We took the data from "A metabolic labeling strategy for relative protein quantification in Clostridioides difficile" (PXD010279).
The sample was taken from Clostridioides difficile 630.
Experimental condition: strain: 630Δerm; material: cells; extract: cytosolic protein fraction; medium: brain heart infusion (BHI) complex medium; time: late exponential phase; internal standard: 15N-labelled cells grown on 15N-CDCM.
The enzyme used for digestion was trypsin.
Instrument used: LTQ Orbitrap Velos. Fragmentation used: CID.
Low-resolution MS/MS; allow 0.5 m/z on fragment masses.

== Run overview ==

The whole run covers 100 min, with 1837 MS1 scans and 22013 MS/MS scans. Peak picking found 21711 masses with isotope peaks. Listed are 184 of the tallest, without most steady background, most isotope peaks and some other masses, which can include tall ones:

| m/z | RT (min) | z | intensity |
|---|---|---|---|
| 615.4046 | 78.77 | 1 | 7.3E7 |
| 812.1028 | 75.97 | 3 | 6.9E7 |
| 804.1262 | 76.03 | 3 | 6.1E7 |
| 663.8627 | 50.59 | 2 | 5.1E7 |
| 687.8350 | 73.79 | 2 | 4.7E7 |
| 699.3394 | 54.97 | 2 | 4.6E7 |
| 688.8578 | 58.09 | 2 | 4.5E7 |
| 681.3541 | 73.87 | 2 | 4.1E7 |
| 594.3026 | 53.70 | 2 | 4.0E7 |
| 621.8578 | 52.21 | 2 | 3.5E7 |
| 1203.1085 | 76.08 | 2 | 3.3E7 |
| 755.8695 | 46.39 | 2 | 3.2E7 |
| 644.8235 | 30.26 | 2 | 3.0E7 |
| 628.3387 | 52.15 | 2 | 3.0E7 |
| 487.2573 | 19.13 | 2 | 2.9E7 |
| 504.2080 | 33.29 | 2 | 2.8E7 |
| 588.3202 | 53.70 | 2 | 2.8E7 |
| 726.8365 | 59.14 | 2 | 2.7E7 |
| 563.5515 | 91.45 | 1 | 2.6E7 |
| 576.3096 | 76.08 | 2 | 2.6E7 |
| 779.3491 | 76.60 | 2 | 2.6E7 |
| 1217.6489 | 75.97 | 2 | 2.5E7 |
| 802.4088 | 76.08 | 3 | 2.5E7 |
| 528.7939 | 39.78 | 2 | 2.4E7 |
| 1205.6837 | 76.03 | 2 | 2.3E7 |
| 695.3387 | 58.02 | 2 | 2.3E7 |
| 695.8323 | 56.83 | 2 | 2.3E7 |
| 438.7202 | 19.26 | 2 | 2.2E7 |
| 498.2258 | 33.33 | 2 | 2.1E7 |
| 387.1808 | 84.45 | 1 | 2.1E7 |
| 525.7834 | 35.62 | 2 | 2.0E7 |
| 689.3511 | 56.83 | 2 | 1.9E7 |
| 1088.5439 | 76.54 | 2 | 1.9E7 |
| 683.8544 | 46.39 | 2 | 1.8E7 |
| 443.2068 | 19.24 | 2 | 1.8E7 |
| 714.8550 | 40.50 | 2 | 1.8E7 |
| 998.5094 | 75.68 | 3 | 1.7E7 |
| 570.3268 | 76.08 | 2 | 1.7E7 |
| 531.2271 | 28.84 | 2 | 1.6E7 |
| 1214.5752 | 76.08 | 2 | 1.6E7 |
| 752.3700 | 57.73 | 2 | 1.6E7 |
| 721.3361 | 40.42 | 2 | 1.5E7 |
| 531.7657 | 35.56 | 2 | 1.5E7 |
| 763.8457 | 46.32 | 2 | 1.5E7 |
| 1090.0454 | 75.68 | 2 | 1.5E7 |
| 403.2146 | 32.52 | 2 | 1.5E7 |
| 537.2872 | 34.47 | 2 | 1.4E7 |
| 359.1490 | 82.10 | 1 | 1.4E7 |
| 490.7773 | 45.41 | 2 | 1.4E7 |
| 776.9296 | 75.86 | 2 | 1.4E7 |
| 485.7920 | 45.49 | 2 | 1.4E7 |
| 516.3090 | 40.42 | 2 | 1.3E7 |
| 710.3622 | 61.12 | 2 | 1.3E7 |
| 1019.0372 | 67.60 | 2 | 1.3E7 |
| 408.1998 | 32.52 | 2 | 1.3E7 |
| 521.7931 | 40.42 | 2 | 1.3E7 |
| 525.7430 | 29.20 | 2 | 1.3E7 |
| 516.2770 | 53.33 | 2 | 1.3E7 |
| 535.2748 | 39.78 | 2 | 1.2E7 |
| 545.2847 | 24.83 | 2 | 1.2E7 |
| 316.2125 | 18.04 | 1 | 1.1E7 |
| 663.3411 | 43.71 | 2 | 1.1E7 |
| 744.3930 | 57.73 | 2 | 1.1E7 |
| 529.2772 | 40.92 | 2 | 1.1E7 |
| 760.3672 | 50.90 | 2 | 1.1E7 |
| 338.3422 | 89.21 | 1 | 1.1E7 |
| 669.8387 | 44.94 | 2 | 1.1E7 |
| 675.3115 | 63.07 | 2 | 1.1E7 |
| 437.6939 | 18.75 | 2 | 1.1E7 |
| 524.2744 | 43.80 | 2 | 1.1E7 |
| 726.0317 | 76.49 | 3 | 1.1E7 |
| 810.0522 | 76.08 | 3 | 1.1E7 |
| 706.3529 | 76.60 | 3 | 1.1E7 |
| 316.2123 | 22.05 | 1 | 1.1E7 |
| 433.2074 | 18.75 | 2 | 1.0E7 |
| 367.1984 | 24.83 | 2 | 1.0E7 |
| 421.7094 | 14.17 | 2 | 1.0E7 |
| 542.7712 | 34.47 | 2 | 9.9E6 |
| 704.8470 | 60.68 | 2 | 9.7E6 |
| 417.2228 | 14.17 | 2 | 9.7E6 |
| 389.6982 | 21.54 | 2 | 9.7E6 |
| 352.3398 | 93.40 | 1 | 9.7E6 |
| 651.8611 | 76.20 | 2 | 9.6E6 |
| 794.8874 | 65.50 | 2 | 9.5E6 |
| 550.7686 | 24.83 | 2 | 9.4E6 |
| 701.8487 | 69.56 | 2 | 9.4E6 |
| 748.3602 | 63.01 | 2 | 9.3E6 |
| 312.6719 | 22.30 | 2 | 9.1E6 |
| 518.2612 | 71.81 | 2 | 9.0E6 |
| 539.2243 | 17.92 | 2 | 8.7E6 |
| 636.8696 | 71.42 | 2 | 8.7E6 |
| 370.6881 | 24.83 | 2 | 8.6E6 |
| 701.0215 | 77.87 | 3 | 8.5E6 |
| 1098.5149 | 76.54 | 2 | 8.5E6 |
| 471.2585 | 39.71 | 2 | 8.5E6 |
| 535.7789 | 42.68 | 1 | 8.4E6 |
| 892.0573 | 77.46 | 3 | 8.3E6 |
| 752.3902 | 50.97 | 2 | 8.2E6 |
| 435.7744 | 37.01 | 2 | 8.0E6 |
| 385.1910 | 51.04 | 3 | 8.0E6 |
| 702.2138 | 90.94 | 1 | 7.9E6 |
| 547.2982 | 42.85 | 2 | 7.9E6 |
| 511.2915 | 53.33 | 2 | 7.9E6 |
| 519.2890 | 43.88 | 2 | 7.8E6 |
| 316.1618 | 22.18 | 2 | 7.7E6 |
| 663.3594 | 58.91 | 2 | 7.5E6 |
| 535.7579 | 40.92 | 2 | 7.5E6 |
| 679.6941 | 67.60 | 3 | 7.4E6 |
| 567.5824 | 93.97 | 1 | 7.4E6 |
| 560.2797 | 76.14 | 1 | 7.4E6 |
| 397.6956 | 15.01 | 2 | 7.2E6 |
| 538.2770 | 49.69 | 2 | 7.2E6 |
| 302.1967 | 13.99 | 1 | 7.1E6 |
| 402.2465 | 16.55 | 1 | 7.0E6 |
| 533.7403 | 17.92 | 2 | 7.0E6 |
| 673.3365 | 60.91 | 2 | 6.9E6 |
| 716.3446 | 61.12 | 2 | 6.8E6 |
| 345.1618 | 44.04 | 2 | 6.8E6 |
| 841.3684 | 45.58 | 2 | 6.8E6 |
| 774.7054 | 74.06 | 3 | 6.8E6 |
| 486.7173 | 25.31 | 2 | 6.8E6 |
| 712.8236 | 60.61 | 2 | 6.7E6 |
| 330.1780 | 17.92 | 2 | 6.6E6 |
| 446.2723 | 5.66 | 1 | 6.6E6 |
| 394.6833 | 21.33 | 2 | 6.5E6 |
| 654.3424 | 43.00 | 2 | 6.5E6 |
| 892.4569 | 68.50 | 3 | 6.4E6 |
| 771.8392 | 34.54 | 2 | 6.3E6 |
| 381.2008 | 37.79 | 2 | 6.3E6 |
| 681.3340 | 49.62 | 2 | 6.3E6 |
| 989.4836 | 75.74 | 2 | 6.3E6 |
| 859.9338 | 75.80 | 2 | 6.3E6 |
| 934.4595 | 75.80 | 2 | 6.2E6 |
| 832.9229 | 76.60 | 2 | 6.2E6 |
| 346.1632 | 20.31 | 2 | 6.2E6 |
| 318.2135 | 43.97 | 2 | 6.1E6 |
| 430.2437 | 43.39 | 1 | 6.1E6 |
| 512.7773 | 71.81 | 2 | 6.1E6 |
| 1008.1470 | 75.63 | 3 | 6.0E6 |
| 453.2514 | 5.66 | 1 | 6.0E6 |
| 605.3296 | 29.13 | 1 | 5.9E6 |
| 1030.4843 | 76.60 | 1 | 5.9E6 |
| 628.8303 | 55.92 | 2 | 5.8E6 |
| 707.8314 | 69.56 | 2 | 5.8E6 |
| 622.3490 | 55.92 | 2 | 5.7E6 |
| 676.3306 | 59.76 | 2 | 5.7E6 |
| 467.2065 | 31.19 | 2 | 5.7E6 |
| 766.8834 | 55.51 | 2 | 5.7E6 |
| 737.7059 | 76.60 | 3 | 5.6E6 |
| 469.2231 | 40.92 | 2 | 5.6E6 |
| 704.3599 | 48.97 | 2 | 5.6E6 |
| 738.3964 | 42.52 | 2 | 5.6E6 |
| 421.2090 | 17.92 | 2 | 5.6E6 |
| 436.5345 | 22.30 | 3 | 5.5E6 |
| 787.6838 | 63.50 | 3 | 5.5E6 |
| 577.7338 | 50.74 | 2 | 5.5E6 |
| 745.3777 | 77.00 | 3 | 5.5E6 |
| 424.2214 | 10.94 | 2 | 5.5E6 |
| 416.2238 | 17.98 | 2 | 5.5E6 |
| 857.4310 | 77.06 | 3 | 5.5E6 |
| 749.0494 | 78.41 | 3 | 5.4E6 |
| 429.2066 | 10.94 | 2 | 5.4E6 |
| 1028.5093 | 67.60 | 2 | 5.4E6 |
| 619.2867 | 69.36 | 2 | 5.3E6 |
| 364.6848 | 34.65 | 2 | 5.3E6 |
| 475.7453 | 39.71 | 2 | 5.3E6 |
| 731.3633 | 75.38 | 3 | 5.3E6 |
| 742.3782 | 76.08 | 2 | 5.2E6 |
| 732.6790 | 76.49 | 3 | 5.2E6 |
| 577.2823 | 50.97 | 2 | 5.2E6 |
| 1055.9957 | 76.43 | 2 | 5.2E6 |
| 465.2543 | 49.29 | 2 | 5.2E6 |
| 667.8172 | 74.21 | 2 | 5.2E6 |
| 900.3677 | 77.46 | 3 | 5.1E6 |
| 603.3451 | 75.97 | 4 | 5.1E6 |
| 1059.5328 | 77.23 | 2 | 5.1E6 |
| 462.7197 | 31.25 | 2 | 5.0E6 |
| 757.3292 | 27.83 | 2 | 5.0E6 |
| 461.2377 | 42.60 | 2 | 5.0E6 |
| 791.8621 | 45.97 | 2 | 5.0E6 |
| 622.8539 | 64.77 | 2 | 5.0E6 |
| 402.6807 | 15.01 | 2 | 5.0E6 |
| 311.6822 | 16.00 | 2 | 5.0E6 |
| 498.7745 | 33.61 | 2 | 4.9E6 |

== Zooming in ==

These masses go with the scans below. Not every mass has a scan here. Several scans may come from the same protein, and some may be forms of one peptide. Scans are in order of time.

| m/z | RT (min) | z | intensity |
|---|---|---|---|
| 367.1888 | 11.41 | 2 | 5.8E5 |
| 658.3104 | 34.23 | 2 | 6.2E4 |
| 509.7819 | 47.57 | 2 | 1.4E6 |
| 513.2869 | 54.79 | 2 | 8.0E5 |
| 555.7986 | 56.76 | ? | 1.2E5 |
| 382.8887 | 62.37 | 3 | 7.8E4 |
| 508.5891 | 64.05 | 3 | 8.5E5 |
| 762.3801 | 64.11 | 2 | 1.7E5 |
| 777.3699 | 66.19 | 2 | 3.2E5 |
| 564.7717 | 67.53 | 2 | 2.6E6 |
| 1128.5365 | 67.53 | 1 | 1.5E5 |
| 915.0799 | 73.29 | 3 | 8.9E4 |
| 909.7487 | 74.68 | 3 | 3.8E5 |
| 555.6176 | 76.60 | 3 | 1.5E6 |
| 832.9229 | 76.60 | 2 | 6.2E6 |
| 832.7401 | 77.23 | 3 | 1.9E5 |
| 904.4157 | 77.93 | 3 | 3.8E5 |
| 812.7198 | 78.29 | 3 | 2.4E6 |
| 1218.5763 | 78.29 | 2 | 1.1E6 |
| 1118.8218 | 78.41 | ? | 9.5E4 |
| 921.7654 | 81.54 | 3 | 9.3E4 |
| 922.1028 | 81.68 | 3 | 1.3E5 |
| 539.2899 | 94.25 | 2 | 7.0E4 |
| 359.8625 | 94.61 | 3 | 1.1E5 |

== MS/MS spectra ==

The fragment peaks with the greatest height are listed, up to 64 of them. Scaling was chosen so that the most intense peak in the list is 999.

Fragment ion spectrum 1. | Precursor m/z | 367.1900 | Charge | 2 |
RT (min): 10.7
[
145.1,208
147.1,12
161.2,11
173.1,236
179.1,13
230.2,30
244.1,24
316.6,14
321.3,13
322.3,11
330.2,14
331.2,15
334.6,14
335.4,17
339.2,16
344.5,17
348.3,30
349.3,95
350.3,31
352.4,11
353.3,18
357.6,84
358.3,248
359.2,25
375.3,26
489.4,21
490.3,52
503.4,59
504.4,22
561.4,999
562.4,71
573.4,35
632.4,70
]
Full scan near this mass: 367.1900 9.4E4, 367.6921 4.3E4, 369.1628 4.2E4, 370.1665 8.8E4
Interpretation: TAADVEK
Est. probability: 0.99
From: Leucine--tRNA ligase (leuS, Q182K8)
Annotation:
ion	m/z
y3	375.3
y4	490.3
y5	561.4
y6	632.4
b2	173.1
b3	244.1
b4	359.2
a2	145.1
precursor-H2O²⁺	358.3
y5+i	562.4

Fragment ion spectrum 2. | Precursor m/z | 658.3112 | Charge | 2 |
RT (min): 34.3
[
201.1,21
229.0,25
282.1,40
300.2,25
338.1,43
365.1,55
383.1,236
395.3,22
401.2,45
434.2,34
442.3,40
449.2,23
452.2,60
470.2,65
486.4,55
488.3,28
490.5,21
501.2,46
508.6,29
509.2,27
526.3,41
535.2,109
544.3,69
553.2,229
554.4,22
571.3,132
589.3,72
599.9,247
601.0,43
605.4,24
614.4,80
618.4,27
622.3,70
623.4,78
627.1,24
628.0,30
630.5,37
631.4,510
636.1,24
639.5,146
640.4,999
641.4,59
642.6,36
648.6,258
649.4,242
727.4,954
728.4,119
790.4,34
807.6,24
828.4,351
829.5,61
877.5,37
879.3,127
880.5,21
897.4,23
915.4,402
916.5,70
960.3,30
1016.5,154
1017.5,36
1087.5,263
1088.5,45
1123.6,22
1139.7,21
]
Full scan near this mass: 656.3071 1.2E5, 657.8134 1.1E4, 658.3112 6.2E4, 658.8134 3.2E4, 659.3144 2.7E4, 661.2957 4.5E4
Interpretation: EVATSTPEYYR
Est. probability: 0.99
From: Leucine--tRNA ligase (leuS, Q182K8)
Annotation:
ion	m/z
y2	338.1
y3	501.2
y5	727.4
y6	828.4
y7	915.4
y8	1016.5
y9	1087.5
y9²⁺	544.3
b3	300.2
b4	401.2
b5	488.3
b6	589.3
y7-H2O	897.4
y9-H2O²⁺	535.2
b3-H2O	282.1
b4-H2O	383.1
b5-H2O	470.2
b6-H2O	571.3
b10-H2O	1123.6
a2	201.1
y5+i	728.4
y6+i	829.5
y7+i	916.5
y8+i	1017.5
y9+i	1088.5

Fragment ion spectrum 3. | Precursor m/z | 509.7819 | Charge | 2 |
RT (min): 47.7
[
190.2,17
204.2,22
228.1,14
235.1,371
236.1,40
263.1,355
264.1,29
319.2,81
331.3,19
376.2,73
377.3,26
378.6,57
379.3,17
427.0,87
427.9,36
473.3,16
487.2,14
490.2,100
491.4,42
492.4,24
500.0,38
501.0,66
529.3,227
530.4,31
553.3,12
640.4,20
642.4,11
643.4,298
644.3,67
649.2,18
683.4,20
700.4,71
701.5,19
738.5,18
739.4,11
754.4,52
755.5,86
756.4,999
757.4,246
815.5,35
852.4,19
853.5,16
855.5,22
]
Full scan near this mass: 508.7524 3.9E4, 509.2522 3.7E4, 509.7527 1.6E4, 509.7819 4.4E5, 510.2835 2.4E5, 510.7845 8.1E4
Interpretation: YVINPLN[+0.9840]GK
Est. probability: 0.99
From: Leucine--tRNA ligase (leuS, Q182K8)
Annotation:
ion	m/z
y2	204.2
y3	319.2
y5	529.3
y6	643.4
y7	756.4
b2	263.1
b3	376.2
b4	490.2
b6	700.4
b7	815.5
a2	235.1
b3+i	377.3
b4+i	491.4
y5+i	530.4
y6+i	644.3
b6+i	701.5
y7+i	757.4

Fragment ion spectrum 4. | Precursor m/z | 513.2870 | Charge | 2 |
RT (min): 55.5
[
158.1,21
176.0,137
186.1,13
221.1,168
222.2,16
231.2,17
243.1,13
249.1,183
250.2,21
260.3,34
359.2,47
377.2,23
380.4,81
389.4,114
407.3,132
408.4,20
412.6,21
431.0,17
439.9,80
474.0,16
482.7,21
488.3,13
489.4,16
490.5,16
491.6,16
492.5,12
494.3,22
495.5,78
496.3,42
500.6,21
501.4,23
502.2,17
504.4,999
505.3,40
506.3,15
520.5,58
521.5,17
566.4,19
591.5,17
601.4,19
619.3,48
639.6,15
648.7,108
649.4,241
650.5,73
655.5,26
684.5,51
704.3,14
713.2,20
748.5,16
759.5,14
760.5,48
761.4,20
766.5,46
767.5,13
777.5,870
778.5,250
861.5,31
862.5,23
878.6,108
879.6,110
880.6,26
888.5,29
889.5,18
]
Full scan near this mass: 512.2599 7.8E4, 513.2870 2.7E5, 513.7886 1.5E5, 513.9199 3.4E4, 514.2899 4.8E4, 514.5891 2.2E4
Interpretation: FTQEIFLK
Est. probability: 0.99
From: Leucine--tRNA ligase (leuS, Q182K8)
Annotation:
ion	m/z
y2	260.3
y3	407.3
y4	520.5
y5	649.4
y6	777.5
y7	878.6
y7²⁺	439.9
b2	249.1
b3	377.2
b5	619.3
b6	766.5
b7	879.6
y6-NH3	760.5
y6-H2O²⁺	380.4
b3-H2O	359.2
a2	221.1
y3-H2O or y6²⁺	389.4
precursor-H2O²⁺	504.4
y3+i	408.4
y4+i	521.5
y5+i	650.5
y6-NH3+i	761.4
b6+i	767.5
y6+i	778.5
b7+i	880.6

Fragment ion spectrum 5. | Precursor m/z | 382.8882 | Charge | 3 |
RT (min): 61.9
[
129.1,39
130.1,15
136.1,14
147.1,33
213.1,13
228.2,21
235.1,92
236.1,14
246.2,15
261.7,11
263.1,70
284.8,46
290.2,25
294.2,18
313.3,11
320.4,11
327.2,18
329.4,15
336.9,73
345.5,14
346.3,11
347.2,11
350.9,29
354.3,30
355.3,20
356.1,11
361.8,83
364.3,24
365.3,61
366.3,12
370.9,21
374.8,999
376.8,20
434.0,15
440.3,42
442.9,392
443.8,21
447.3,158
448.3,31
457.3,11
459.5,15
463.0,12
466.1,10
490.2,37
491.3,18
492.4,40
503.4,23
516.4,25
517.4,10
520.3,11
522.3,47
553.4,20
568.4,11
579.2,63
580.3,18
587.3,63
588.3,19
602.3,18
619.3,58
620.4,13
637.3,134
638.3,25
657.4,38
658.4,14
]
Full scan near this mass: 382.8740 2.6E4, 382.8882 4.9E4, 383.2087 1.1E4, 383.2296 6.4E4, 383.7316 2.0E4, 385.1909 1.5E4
Against scan 3, the neutral mass is about 128.09 Da heavier. Recurring here: scan 3's b2 and b4. Shifted by that mass: that scan's y3 to 447.3 (y4 here), y5 to 657.4 (y6 here).
Interpretation: YVINPLN[+0.9840]GKK
Est. probability: 0.95
From: Leucine--tRNA ligase (leuS, Q182K8)
Annotation:
ion	m/z
y1	147.1
y4	447.3
y6	657.4
y8²⁺	442.9
b2	263.1
b4	490.2
b5	587.3
y1-H2O	129.1
a2	235.1
y4+i	448.3
b5+i	588.3
y6+i	658.4

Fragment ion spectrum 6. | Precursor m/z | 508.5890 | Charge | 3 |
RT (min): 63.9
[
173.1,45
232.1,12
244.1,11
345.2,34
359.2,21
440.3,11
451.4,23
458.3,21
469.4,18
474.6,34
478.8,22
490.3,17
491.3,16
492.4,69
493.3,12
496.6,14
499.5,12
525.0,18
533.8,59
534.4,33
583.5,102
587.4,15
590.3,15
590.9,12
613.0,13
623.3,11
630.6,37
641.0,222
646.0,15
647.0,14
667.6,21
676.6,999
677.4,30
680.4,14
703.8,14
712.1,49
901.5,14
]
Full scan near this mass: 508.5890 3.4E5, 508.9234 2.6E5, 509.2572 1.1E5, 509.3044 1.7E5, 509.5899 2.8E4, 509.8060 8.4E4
Interpretation: TAADVEKEGMFIGR
Est. probability: 0.99
From: Leucine--tRNA ligase (leuS, Q182K8)
Annotation:
ion	m/z
y3	345.2
y4	492.4
y9²⁺	533.8
y10²⁺	583.5
y11²⁺	641.0
y12²⁺	676.6
y13²⁺	712.1
b2	173.1
b4	359.2
b5	458.3
y4+i	493.3

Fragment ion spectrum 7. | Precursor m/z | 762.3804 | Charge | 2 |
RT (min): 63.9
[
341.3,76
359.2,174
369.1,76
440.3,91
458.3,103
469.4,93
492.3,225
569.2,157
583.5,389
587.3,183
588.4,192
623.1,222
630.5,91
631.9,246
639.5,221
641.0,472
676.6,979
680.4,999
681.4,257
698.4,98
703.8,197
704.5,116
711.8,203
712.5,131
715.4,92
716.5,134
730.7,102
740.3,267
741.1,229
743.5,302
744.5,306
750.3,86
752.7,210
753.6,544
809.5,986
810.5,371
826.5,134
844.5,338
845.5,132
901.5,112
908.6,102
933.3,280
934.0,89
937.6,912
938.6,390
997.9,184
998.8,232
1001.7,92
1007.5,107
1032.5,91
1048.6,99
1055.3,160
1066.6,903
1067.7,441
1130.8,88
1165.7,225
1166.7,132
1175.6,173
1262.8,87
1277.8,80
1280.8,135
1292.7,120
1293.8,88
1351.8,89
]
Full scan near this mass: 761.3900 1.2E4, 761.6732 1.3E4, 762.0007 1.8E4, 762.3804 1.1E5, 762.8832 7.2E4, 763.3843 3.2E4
The same neutral mass as scan 6, in a different charge state and at about the same time. Recurring here: that scan's b4, b5, y4, y10²⁺, y11²⁺ and y12²⁺.
Interpretation: TAADVEKEGMFIGR
Est. probability: 0.99
From: Leucine--tRNA ligase (leuS, Q182K8)
Annotation:
ion	m/z
y4	492.3
y6	680.4
y7	809.5
y8	937.6
y8²⁺	469.4
y9	1066.6
y10	1165.7
y10²⁺	583.5
y11	1280.8
y11²⁺	641.0
y12	1351.8
y12²⁺	676.6
b4	359.2
b5	458.3
b6	587.3
b7	715.4
b8	844.5
b9	901.5
b10	1032.5
b12	1292.7
y9-H2O	1048.6
b4-H2O	341.3
b5-H2O	440.3
b6-H2O	569.2
b7-NH3	698.4
b8-H2O	826.5
precursor-H2O²⁺	753.6
y6+i	681.4
y7+i	810.5
b8+i	845.5
y8+i	938.6
y9+i	1067.7
y10+i	1166.7
b12+i	1293.8

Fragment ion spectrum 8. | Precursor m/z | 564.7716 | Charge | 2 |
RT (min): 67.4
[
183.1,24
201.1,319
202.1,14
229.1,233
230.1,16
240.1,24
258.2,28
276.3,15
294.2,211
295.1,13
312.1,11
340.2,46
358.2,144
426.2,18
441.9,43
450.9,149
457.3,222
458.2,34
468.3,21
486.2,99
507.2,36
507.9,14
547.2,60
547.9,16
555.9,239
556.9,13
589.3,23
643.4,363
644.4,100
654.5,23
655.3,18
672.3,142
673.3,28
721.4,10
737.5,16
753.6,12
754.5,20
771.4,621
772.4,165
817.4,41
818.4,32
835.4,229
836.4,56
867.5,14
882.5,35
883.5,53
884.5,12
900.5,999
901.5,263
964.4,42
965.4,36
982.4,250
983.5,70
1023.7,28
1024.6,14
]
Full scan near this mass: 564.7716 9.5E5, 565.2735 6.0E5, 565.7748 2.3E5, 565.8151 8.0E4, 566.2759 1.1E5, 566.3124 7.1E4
Interpretation: DLEQWYFK
Est. probability: 0.99
From: Leucine--tRNA ligase (leuS, Q182K8)
Annotation:
ion	m/z
y2	294.2
y3	457.3
y4	643.4
y5	771.4
y6	900.5
y6²⁺	450.9
y7²⁺	507.2
b2	229.1
b3	358.2
b4	486.2
b5	672.3
b6	835.4
b7	982.4
y5-NH3	754.5
y6-H2O	882.5
y6-NH3	883.5
y6-H2O²⁺	441.9
b3-H2O	340.2
b4-H2O	468.3
b6-H2O	817.4
b7-H2O	964.4
a2	201.1
precursor-H2O²⁺	555.9
y4+i	644.4
b5+i	673.3
y5+i	772.4
b6+i	836.4
y6-NH3+i	884.5
y6+i	901.5
b7+i	983.5

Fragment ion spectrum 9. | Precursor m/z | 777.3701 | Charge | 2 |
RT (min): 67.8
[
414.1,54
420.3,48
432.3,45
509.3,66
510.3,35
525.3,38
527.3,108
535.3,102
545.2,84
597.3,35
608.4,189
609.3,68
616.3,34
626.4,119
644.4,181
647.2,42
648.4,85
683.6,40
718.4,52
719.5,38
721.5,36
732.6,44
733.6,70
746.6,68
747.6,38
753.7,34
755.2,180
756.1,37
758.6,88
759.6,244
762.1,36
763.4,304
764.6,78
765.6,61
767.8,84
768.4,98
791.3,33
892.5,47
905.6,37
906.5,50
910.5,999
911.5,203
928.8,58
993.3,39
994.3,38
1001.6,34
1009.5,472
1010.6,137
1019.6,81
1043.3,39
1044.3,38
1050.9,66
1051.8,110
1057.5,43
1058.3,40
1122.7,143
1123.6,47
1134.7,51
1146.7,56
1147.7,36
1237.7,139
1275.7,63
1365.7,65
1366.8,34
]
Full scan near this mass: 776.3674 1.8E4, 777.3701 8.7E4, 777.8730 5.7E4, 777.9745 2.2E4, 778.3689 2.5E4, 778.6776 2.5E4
Interpretation: STGADLVFDIDGTDK
Est. probability: 0.99
From: Leucine--tRNA ligase (leuS, Q182K8)
Annotation:
ion	m/z
y4	420.3
y5	535.3
y6	648.4
y7	763.4
y8	910.5
y9	1009.5
y10	1122.7
y11	1237.7
y13	1365.7
b5	432.3
b6	545.2
b7	644.4
b8	791.3
b9	906.5
b10	1019.6
b11	1134.7
y8-H2O	892.5
b6-H2O	527.3
b7-H2O	626.4
b10-H2O	1001.6
precursor-H2O²⁺	768.4
y7+i	764.6
y8+i	911.5
y9+i	1010.6
y10+i	1123.6
y13+i	1366.8

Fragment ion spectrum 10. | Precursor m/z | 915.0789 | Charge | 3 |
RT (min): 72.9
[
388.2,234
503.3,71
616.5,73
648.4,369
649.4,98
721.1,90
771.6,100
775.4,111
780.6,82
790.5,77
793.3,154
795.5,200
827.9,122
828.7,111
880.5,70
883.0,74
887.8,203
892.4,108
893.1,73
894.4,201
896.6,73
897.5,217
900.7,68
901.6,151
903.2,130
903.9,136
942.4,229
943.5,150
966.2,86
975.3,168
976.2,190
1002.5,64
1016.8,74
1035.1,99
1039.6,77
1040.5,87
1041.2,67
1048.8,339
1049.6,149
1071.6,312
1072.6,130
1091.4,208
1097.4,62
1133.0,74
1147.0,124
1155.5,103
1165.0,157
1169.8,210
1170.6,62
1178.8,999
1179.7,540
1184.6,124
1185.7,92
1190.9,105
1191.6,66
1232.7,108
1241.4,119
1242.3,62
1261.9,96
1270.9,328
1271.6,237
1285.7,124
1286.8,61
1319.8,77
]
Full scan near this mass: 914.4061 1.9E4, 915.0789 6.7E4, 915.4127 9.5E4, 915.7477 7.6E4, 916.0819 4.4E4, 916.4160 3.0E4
Interpretation: M[+15.9949]DTAQTEKPNYYTLEM[+15.9949]FPYPSGK
Est. probability: 0.99
From: Leucine--tRNA ligase (leuS, Q182K8)
Annotation:
ion	m/z
y4	388.2
y7	795.5
y8	942.4
y9	1071.6
y10	1184.6
y11	1285.7
y16²⁺	976.2
y17²⁺	1040.5
y18²⁺	1091.4
y19²⁺	1155.5
y20²⁺	1190.9
y21²⁺	1241.4
b7	793.3
b13²⁺	780.6
b15²⁺	901.6
b16²⁺	975.3
b17²⁺	1048.8
b19²⁺	1178.8
b21²⁺	1270.9
b7-H2O	775.4
b13-H2O²⁺	771.6
b16-H2O²⁺	966.2
b17-H2O²⁺	1039.6
y6 or b11²⁺	648.4
b14-H2O²⁺ or y21³⁺	827.9
y8+i	943.5
y9+i	1072.6
y10+i	1185.7
y11+i	1286.8

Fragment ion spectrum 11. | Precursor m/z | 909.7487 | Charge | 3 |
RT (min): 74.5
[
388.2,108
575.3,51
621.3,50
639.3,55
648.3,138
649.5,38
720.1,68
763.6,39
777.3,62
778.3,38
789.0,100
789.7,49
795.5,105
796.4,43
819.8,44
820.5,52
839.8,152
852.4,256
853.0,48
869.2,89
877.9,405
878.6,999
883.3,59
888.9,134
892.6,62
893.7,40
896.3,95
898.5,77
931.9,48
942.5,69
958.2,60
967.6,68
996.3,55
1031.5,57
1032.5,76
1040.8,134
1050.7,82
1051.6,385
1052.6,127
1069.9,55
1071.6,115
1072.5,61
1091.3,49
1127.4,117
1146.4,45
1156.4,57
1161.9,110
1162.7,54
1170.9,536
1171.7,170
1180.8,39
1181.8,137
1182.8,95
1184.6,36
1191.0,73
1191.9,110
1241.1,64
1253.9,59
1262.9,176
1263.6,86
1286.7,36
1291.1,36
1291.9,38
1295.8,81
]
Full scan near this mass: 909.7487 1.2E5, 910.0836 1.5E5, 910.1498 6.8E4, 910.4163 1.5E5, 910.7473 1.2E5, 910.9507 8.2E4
Relative to scan 10, the neutral mass is about 15.99 Da lighter. Recurring here: scan 10's y4, y7, y8, y9, y10, y18²⁺ and y21²⁺. Moved by the same mass, divided by the ion's charge: that scan's b7 to 777.3, b19²⁺ to 1170.9, b21²⁺ to 1262.9.
Interpretation: MDTAQTEKPNYYTLEM[+15.9949]FPYPSGK
Est. probability: 0.99
From: Leucine--tRNA ligase (leuS, Q182K8)
Annotation:
ion	m/z
y4	388.2
y7	795.5
y8	942.5
y9	1071.6
y10	1184.6
y18²⁺	1091.3
y21²⁺	1241.1
b7	777.3
b19²⁺	1170.9
b21²⁺	1262.9
b22²⁺	1291.1
y20-H2O²⁺	1181.8
b6 or y6	648.3
y17²⁺ or b17²⁺	1040.8
b7+i	778.3
y7+i	796.4
y9+i	1072.5

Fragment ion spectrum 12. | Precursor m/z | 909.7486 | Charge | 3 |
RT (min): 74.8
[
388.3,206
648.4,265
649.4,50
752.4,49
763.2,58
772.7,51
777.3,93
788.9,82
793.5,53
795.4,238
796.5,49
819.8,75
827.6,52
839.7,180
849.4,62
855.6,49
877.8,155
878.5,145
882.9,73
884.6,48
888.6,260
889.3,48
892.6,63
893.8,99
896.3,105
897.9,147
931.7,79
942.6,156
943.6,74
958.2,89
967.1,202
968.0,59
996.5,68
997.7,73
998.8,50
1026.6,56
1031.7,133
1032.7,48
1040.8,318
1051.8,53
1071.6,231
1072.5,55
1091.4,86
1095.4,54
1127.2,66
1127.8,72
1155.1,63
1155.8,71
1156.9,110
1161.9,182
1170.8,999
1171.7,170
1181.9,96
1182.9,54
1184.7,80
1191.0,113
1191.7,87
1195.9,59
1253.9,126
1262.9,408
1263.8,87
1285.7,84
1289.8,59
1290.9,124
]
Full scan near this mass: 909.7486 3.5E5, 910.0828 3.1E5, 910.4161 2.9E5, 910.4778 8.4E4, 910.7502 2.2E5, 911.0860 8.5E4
Same precursor as scan 11 and at about the same time. Shared peaks include that scan's b19²⁺, b21²⁺, y4, y7, y8, y9, y10 and y18²⁺.
Interpretation: MDTAQTEKPNYYTLEM[+15.9949]FPYPSGK
Est. probability: 0.99
From: Leucine--tRNA ligase (leuS, Q182K8)
Annotation:
ion	m/z
y4	388.3
y7	795.4
y8	942.6
y9	1071.6
y10	1184.7
y11	1285.7
y18²⁺	1091.4
y19²⁺	1155.1
y20²⁺	1191.0
b7	777.3
b15²⁺	893.8
b19²⁺	1170.8
b21²⁺	1262.9
b16-H2O²⁺	958.2
b19-H2O²⁺	1161.9
y6 or b6	648.4
b16²⁺ or y16-H2O²⁺	967.1
b17-H2O²⁺ or y17-H2O²⁺	1031.7
y17²⁺ or b17²⁺	1040.8
y7+i	796.5
y8+i	943.6
y9+i	1072.5

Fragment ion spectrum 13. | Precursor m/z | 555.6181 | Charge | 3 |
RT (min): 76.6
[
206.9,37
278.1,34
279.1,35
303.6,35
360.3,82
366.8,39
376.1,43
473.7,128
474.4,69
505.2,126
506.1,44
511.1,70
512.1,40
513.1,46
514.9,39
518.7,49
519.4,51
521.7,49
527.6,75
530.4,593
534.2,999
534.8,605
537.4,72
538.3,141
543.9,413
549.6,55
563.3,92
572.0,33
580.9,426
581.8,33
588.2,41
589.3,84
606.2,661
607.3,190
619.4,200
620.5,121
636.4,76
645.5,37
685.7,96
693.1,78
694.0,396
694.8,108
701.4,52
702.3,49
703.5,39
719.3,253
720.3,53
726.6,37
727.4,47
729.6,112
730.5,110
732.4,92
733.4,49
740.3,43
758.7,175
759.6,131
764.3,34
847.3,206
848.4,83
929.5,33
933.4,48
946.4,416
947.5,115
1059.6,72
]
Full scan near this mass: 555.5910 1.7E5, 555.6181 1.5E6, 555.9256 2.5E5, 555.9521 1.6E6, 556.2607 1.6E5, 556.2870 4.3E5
Interpretation: YNLDIIDVITEDNK
Est. probability: 0.99
From: Leucine--tRNA ligase (leuS, Q182K8)
Annotation:
ion	m/z
y3	376.1
y4	505.2
y5	606.2
y6	719.3
y6²⁺	360.3
y8	933.4
b2	278.1
b6	732.4
b7	847.3
b8	946.4
b8²⁺	473.7
b9	1059.6
b9²⁺	530.4
b10²⁺	580.9
y5-H2O	588.2
y5-NH3	589.3
y6-H2O	701.4
b11-H2O²⁺	636.4
b12-H2O²⁺ or y12²⁺	694.0
y5+i	607.3
y6+i	720.3
b6+i	733.4
b7+i	848.4
b8+i	947.5

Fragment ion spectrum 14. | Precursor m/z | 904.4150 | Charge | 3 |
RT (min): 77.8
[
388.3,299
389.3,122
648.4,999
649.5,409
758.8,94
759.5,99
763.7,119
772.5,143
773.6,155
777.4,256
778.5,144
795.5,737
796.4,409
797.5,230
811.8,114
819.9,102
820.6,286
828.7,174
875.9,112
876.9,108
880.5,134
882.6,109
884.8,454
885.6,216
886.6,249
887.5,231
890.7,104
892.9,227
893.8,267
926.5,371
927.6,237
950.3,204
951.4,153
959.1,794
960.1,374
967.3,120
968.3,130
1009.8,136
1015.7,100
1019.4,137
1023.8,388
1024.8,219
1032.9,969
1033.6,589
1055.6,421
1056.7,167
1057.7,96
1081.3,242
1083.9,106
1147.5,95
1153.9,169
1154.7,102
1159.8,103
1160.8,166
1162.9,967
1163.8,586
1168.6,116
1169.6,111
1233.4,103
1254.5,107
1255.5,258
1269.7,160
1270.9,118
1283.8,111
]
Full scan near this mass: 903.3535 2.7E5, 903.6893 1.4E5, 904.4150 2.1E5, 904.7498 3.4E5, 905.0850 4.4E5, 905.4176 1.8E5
Compared with scan 12, the neutral mass is about 16.00 Da lighter. Recurring here: scan 12's b7, b15²⁺, y4 and y7. Shifted by that mass, divided by the ion's charge: scan 12's b19²⁺ to 1162.9, b21²⁺ to 1254.5, y8 to 926.5, y9 to 1055.6, y10 to 1168.6.
Interpretation: MDTAQTEKPNYYTLEMFPYPSGK
Est. probability: 0.99
From: Leucine--tRNA ligase (leuS, Q182K8)
Annotation:
ion	m/z
y4	388.3
y6	648.4
y7	795.5
y8	926.5
y9	1055.6
y10	1168.6
y11	1269.7
y16²⁺	968.3
y21²⁺	1233.4
b7	777.4
b13²⁺	772.5
b15²⁺	893.8
b16²⁺	959.1
b18²⁺	1081.3
b19²⁺	1162.9
b21²⁺	1254.5
y17²⁺ or b17²⁺	1032.9
y6+i	649.5
y7+i	796.4
y8+i	927.6
y9+i	1056.7
y11+i	1270.9

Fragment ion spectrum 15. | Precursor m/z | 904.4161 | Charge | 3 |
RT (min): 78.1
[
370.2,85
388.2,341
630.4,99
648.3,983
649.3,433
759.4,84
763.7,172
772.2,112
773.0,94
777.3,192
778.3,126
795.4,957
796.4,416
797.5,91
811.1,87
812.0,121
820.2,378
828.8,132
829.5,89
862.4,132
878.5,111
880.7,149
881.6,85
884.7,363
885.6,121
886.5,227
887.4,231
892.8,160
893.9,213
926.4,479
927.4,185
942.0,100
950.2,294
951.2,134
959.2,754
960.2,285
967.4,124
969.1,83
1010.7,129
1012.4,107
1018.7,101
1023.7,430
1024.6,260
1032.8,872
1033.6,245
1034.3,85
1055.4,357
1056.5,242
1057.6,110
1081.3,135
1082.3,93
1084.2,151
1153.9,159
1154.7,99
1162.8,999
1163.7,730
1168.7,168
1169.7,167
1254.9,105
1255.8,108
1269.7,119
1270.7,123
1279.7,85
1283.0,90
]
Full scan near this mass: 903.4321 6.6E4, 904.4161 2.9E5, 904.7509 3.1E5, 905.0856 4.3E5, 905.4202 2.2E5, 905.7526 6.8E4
Same precursor as scan 14 and at about the same time. The peaks in common include scan 14's b19²⁺, b21²⁺, y4, y6, y7, y8, y9 and y11.
Interpretation: MDTAQTEKPNYYTLEMFPYPSGK
Est. probability: 0.99
From: Leucine--tRNA ligase (leuS, Q182K8)
Annotation:
ion	m/z
y4	388.2
y6	648.3
y7	795.4
y8	926.4
y9	1055.4
y11	1269.7
b7	777.3
b14²⁺	828.8
b16²⁺	959.2
b19²⁺	1162.8
b21²⁺	1254.9
b22²⁺	1283.0
y4-H2O	370.2
b8-H2O	887.4
b17-H2O²⁺ or y17-H2O²⁺	1023.7
y17²⁺ or b17²⁺	1032.8
y6+i	649.3
y7+i	796.4
y8+i	927.4
y9+i	1056.5

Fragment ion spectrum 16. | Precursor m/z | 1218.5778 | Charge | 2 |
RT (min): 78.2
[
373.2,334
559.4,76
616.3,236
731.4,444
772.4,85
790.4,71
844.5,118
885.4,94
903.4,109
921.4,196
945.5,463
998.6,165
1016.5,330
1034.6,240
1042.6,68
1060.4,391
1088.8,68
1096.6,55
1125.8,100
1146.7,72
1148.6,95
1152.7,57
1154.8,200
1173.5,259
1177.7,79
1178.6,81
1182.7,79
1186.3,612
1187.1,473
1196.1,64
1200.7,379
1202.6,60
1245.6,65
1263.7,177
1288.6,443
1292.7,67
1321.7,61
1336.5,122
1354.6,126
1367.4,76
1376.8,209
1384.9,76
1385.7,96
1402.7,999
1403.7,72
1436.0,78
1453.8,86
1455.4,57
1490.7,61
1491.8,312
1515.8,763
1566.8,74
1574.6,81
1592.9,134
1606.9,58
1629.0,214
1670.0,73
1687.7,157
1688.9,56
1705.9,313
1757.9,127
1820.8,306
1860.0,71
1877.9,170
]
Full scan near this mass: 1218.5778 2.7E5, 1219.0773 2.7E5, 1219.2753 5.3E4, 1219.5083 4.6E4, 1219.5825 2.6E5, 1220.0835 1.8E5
Interpretation: TTEFAEELLNDLDTLDGWPEK
Est. probability: 0.99
From: Leucine--tRNA ligase (leuS, Q182K8)
Annotation:
ion	m/z
y3	373.2
y4	559.4
y5	616.3
y6	731.4
y7	844.5
y8	945.5
y9	1060.4
y10	1173.5
y11	1288.6
y12	1402.7
y13	1515.8
y14	1629.0
y15	1757.9
b8	921.4
b9	1034.6
b10	1148.6
b11	1263.7
b12	1376.8
b13	1491.8
b14	1592.9
b15	1705.9
b16	1820.8
b17	1877.9
y9-H2O	1042.6
y12-NH3	1385.7
b7-H2O	790.4
b8-H2O	903.4
b9-H2O	1016.5
b11-H2O	1245.6
b14-H2O	1574.6
b15-H2O	1687.7
b17-H2O	1860.0
y12+i	1403.7

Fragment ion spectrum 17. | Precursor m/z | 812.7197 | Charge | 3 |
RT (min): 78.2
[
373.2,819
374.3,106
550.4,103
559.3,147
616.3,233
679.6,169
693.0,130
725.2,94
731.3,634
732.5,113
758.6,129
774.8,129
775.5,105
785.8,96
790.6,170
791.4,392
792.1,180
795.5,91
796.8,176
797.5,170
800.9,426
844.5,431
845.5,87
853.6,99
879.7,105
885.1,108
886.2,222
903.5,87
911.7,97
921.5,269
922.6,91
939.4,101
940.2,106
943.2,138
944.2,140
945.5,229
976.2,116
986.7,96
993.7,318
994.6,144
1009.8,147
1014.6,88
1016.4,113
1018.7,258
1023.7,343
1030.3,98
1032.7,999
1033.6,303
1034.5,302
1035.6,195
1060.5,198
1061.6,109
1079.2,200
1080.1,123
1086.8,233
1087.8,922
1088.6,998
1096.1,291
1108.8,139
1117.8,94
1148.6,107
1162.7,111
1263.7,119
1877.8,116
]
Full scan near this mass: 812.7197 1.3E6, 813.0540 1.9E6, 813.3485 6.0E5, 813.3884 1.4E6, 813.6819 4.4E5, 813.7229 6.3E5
The same neutral mass as scan 16, in a different charge state and at about the same time. The peaks in common include that scan's b17, y3, y4, y5, y6, y7, y8 and y9.
Interpretation: TTEFAEELLNDLDTLDGWPEK
Est. probability: 0.99
From: Leucine--tRNA ligase (leuS, Q182K8)
Annotation:
ion	m/z
y3	373.2
y4	559.3
y5	616.3
y6	731.3
y7	844.5
y8	945.5
y9	1060.5
y13²⁺	758.6
y15²⁺	879.7
y16²⁺	944.2
y19²⁺	1117.8
b5	550.4
b8	921.5
b10	1148.6
b11	1263.7
b14²⁺	796.8
b15²⁺	853.6
b17	1877.8
b17²⁺	939.4
b18²⁺	1032.7
y12-H2O²⁺	693.0
b9-H2O	1016.4
b18-H2O²⁺	1023.7
y3+i	374.3
y7+i	845.5
b8+i	922.6
y9+i	1061.6

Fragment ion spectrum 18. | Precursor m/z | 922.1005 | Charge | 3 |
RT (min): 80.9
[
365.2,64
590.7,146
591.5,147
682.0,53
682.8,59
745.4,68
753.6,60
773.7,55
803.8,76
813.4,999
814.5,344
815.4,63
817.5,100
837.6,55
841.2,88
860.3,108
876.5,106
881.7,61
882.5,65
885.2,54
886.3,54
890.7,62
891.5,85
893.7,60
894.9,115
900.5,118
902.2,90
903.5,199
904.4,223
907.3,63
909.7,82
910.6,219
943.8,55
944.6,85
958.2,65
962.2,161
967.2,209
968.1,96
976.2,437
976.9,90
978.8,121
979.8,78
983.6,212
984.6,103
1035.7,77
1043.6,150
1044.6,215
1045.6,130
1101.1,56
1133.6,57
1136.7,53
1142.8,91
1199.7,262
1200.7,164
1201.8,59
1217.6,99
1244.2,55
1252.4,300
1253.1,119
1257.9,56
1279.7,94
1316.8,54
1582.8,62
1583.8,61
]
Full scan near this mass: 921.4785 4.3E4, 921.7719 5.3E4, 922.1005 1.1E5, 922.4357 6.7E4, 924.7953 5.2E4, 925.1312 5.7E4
Interpretation: MEGYNVLHPM[+15.9949]GWDSFGLPAENAAIK selected as M+1
Est. probability: 0.85
From: Leucine--tRNA ligase (leuS, Q182K8)
Annotation:
ion	m/z
y8	813.4
y10	983.6
y12	1217.6
y18²⁺	978.8
y19²⁺	1035.7
y23²⁺	1252.4
y24²⁺	1316.8
b8	944.6
b14²⁺	817.5
b17²⁺	976.2
b17-H2O²⁺	967.2
y17²⁺ or b16-H2O²⁺	910.6
y8+i	814.5
y10+i	984.6

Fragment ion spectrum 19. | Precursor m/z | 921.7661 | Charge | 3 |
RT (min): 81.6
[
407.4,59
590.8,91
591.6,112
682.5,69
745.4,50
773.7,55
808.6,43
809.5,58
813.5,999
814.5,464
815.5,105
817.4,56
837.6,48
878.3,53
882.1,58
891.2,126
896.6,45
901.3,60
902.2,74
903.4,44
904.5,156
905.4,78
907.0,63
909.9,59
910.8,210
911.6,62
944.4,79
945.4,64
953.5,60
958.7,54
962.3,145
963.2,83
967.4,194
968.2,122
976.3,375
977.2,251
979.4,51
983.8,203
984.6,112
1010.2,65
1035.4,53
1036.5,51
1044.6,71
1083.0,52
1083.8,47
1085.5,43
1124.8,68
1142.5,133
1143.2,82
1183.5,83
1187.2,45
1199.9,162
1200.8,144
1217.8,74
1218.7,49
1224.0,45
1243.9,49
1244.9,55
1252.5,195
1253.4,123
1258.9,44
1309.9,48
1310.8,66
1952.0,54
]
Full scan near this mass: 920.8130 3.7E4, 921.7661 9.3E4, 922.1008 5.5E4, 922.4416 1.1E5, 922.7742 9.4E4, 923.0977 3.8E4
Interpretation: MEGYNVLHPM[+15.9949]GWDSFGLPAENAAIK
Est. probability: 0.98
From: Leucine--tRNA ligase (leuS, Q182K8)
Annotation:
ion	m/z
y8	813.5
y8²⁺	407.4
y10	983.8
y12	1217.8
y19²⁺	1035.4
y21²⁺	1142.5
y22²⁺	1224.0
y24³⁺	878.3
b8	944.4
b13²⁺	773.7
b14²⁺	817.4
b15²⁺	891.2
b17²⁺	976.3
b20²⁺	1124.8
b14-H2O²⁺	808.6
b15-H2O²⁺	882.1
y17²⁺ or b16-H2O²⁺	910.8
b17-H2O²⁺ or b17-NH3²⁺	967.4
b23²⁺ or y23²⁺	1252.5
y8+i	814.5
y10+i	984.6
y12+i	1218.7

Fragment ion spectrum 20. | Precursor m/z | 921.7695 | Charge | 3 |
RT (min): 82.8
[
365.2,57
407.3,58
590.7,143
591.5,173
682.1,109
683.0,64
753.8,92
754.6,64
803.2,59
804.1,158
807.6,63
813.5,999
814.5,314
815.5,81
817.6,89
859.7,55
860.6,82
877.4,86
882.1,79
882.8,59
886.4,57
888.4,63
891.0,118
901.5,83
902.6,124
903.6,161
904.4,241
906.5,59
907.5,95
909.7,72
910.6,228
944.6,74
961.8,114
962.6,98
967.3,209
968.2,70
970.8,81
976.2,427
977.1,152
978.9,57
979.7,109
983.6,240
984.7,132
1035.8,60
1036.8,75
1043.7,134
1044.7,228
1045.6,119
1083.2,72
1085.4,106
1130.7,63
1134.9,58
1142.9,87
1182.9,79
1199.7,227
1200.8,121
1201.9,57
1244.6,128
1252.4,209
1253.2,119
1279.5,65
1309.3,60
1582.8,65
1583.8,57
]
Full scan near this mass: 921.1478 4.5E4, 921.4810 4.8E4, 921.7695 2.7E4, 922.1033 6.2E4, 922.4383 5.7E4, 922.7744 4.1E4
Same precursor as scan 19. Recurring here: scan 19's b8, b14²⁺, b15²⁺, b17²⁺, y8, y8²⁺, y10 and y19²⁺.
Interpretation: MEGYNVLHPM[+15.9949]GWDSFGLPAENAAIK
Est. probability: 0.90
From: Leucine--tRNA ligase (leuS, Q182K8)
Annotation:
ion	m/z
y8	813.5
y8²⁺	407.3
y10	983.6
y11	1130.7
y18²⁺	978.9
y19²⁺	1035.8
y20²⁺	1085.4
b7	807.6
b8	944.6
b14²⁺	817.6
b15²⁺	891.0
b17²⁺	976.2
b24²⁺	1309.3
y17-H2O²⁺	901.5
y17²⁺ or b16-H2O²⁺	910.6
y23²⁺ or b23²⁺	1252.4
y8+i	814.5
y10+i	984.7

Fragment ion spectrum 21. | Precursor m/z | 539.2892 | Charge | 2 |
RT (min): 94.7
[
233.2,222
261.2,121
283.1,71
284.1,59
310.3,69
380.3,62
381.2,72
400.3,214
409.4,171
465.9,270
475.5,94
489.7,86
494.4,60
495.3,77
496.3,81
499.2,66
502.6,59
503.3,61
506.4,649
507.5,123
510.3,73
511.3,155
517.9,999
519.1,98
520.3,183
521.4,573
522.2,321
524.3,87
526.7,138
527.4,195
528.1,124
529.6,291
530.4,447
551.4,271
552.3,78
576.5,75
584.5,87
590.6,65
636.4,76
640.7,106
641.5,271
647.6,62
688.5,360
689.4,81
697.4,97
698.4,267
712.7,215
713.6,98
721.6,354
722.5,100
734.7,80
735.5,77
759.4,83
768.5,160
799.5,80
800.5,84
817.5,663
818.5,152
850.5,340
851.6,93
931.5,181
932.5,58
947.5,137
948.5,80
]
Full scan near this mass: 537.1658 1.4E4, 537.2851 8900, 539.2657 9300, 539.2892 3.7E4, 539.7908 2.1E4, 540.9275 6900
Interpretation: FLEHGLAYK
Est. probability: 0.99
From: Leucine--tRNA ligase (leuS, Q182K8)
Annotation:
ion	m/z
y2	310.3
y3	381.2
y4	494.4
y5	551.4
y6	688.5
y7	817.5
y7²⁺	409.4
y8²⁺	465.9
b2	261.2
b4	527.4
b6	697.4
b7	768.5
b8	931.5
y7-H2O	799.5
y7-NH3	800.5
b4-NH3	510.3
a2	233.2
precursor-H2O²⁺	530.4
y5+i	552.3
y6+i	689.4
y7+i	818.5
b8+i	932.5

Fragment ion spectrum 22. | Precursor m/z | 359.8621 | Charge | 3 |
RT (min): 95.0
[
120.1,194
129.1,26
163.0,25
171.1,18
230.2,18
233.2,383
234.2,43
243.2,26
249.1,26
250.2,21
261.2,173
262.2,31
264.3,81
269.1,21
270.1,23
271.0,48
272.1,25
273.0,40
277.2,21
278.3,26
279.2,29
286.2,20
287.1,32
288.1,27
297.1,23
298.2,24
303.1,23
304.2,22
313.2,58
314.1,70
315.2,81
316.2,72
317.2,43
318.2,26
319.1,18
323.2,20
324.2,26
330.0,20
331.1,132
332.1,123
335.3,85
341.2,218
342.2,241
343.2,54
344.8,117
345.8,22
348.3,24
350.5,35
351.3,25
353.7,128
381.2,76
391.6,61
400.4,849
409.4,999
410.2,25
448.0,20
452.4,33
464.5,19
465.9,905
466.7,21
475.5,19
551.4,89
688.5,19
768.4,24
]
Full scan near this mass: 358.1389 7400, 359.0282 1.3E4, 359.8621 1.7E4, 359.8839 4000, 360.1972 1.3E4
The same neutral mass as scan 21, at another charge and at about the same time. The peaks in common include that scan's b2, b7, y3, y5, y7²⁺ and y8²⁺.
Interpretation: FLEHGLAYK
Est. probability: 0.99
From: Leucine--tRNA ligase (leuS, Q182K8)
Annotation:
ion	m/z
y3	381.2
y5	551.4
y6²⁺	344.8
y7²⁺	409.4
y8²⁺	465.9
b2	261.2
b4²⁺	264.3
b7	768.4
y7-H2O²⁺	400.4
b2-H2O	243.2
a2	233.2
imm(F)	120.1

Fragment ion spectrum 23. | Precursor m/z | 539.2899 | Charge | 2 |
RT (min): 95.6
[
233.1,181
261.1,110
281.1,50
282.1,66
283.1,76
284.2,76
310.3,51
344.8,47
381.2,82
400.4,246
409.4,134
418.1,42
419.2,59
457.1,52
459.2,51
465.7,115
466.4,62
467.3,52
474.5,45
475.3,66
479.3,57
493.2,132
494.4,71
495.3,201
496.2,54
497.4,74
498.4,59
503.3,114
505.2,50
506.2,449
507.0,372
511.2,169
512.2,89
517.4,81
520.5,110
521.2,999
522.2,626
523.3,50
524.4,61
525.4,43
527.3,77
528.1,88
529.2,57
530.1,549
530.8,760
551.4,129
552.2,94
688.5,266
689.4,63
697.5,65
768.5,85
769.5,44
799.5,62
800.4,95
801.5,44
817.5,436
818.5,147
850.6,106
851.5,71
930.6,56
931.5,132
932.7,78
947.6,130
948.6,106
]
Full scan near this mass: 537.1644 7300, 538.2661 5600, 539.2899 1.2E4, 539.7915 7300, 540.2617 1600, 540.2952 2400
Same neutral mass as scan 22, in a different charge state. The peaks in common include scan 22's b2, b7, y3, y5, y6²⁺ and y7²⁺.
Interpretation: FLEHGLAYK
Est. probability: 0.99
From: Leucine--tRNA ligase (leuS, Q182K8)
Annotation:
ion	m/z
y2	310.3
y3	381.2
y5	551.4
y6	688.5
y6²⁺	344.8
y7	817.5
y7²⁺	409.4
y8	930.6
b2	261.1
b4	527.3
b6	697.5
b7	768.5
b8	931.5
y7-H2O	799.5
y7-NH3	800.4
y7-H2O²⁺	400.4
a2	233.1
precursor-H2O²⁺	530.1
y6+i	689.4
b7+i	769.5
y7-NH3+i	801.5
y7+i	818.5
b8+i	932.7

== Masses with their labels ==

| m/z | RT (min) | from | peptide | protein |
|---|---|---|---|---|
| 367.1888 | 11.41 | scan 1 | TAADVEK | leuS |
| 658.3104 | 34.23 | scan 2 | EVATSTPEYYR | leuS |
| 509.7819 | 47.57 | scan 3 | YVINPLN[+0.9840]GK | leuS |
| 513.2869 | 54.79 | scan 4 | FTQEIFLK | leuS |
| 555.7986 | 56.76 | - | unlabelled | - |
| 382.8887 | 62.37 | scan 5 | YVINPLN[+0.9840]GKK | leuS |
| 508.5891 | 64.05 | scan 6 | TAADVEKEGMFIGR | leuS |
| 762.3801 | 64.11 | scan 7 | TAADVEKEGMFIGR | leuS |
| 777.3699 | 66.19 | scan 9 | STGADLVFDIDGTDK | leuS |
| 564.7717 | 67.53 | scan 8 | DLEQWYFK | leuS |
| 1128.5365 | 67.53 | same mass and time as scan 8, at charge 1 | DLEQWYFK | leuS |
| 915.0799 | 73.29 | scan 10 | M[+15.9949]DTAQTEKPNYYTLEM[+15.9949]FPYPSGK | leuS |
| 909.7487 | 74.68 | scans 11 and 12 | MDTAQTEKPNYYTLEM[+15.9949]FPYPSGK | leuS |
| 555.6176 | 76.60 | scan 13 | YNLDIIDVITEDNK | leuS |
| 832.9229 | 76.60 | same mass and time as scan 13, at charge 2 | YNLDIIDVITEDNK | leuS |
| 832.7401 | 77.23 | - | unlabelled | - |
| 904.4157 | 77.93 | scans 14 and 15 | MDTAQTEKPNYYTLEMFPYPSGK | leuS |
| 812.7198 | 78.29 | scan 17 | TTEFAEELLNDLDTLDGWPEK | leuS |
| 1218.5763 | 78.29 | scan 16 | TTEFAEELLNDLDTLDGWPEK | leuS |
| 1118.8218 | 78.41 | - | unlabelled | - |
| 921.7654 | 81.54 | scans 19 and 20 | MEGYNVLHPM[+15.9949]GWDSFGLPAENAAIK | leuS |
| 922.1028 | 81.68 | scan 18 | MEGYNVLHPM[+15.9949]GWDSFGLPAENAAIK selected as M+1 | leuS |
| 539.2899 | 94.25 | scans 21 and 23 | FLEHGLAYK | leuS |
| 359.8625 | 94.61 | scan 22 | FLEHGLAYK | leuS |

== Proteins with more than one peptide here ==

- Scans 1, 2, 3, 4, 5, 6, 7, 8, 9, 10, 11, 12, 13, 14, 15, 16, 17, 18, 19, 20, 21, 22 and 23: 13 peptides of Leucine--tRNA ligase (leuS, Q182K8). These scans cover residues 25-47, 68-92, 124-151, 187-215, 227-241, 297-320 and 355-368 of its 806 residues.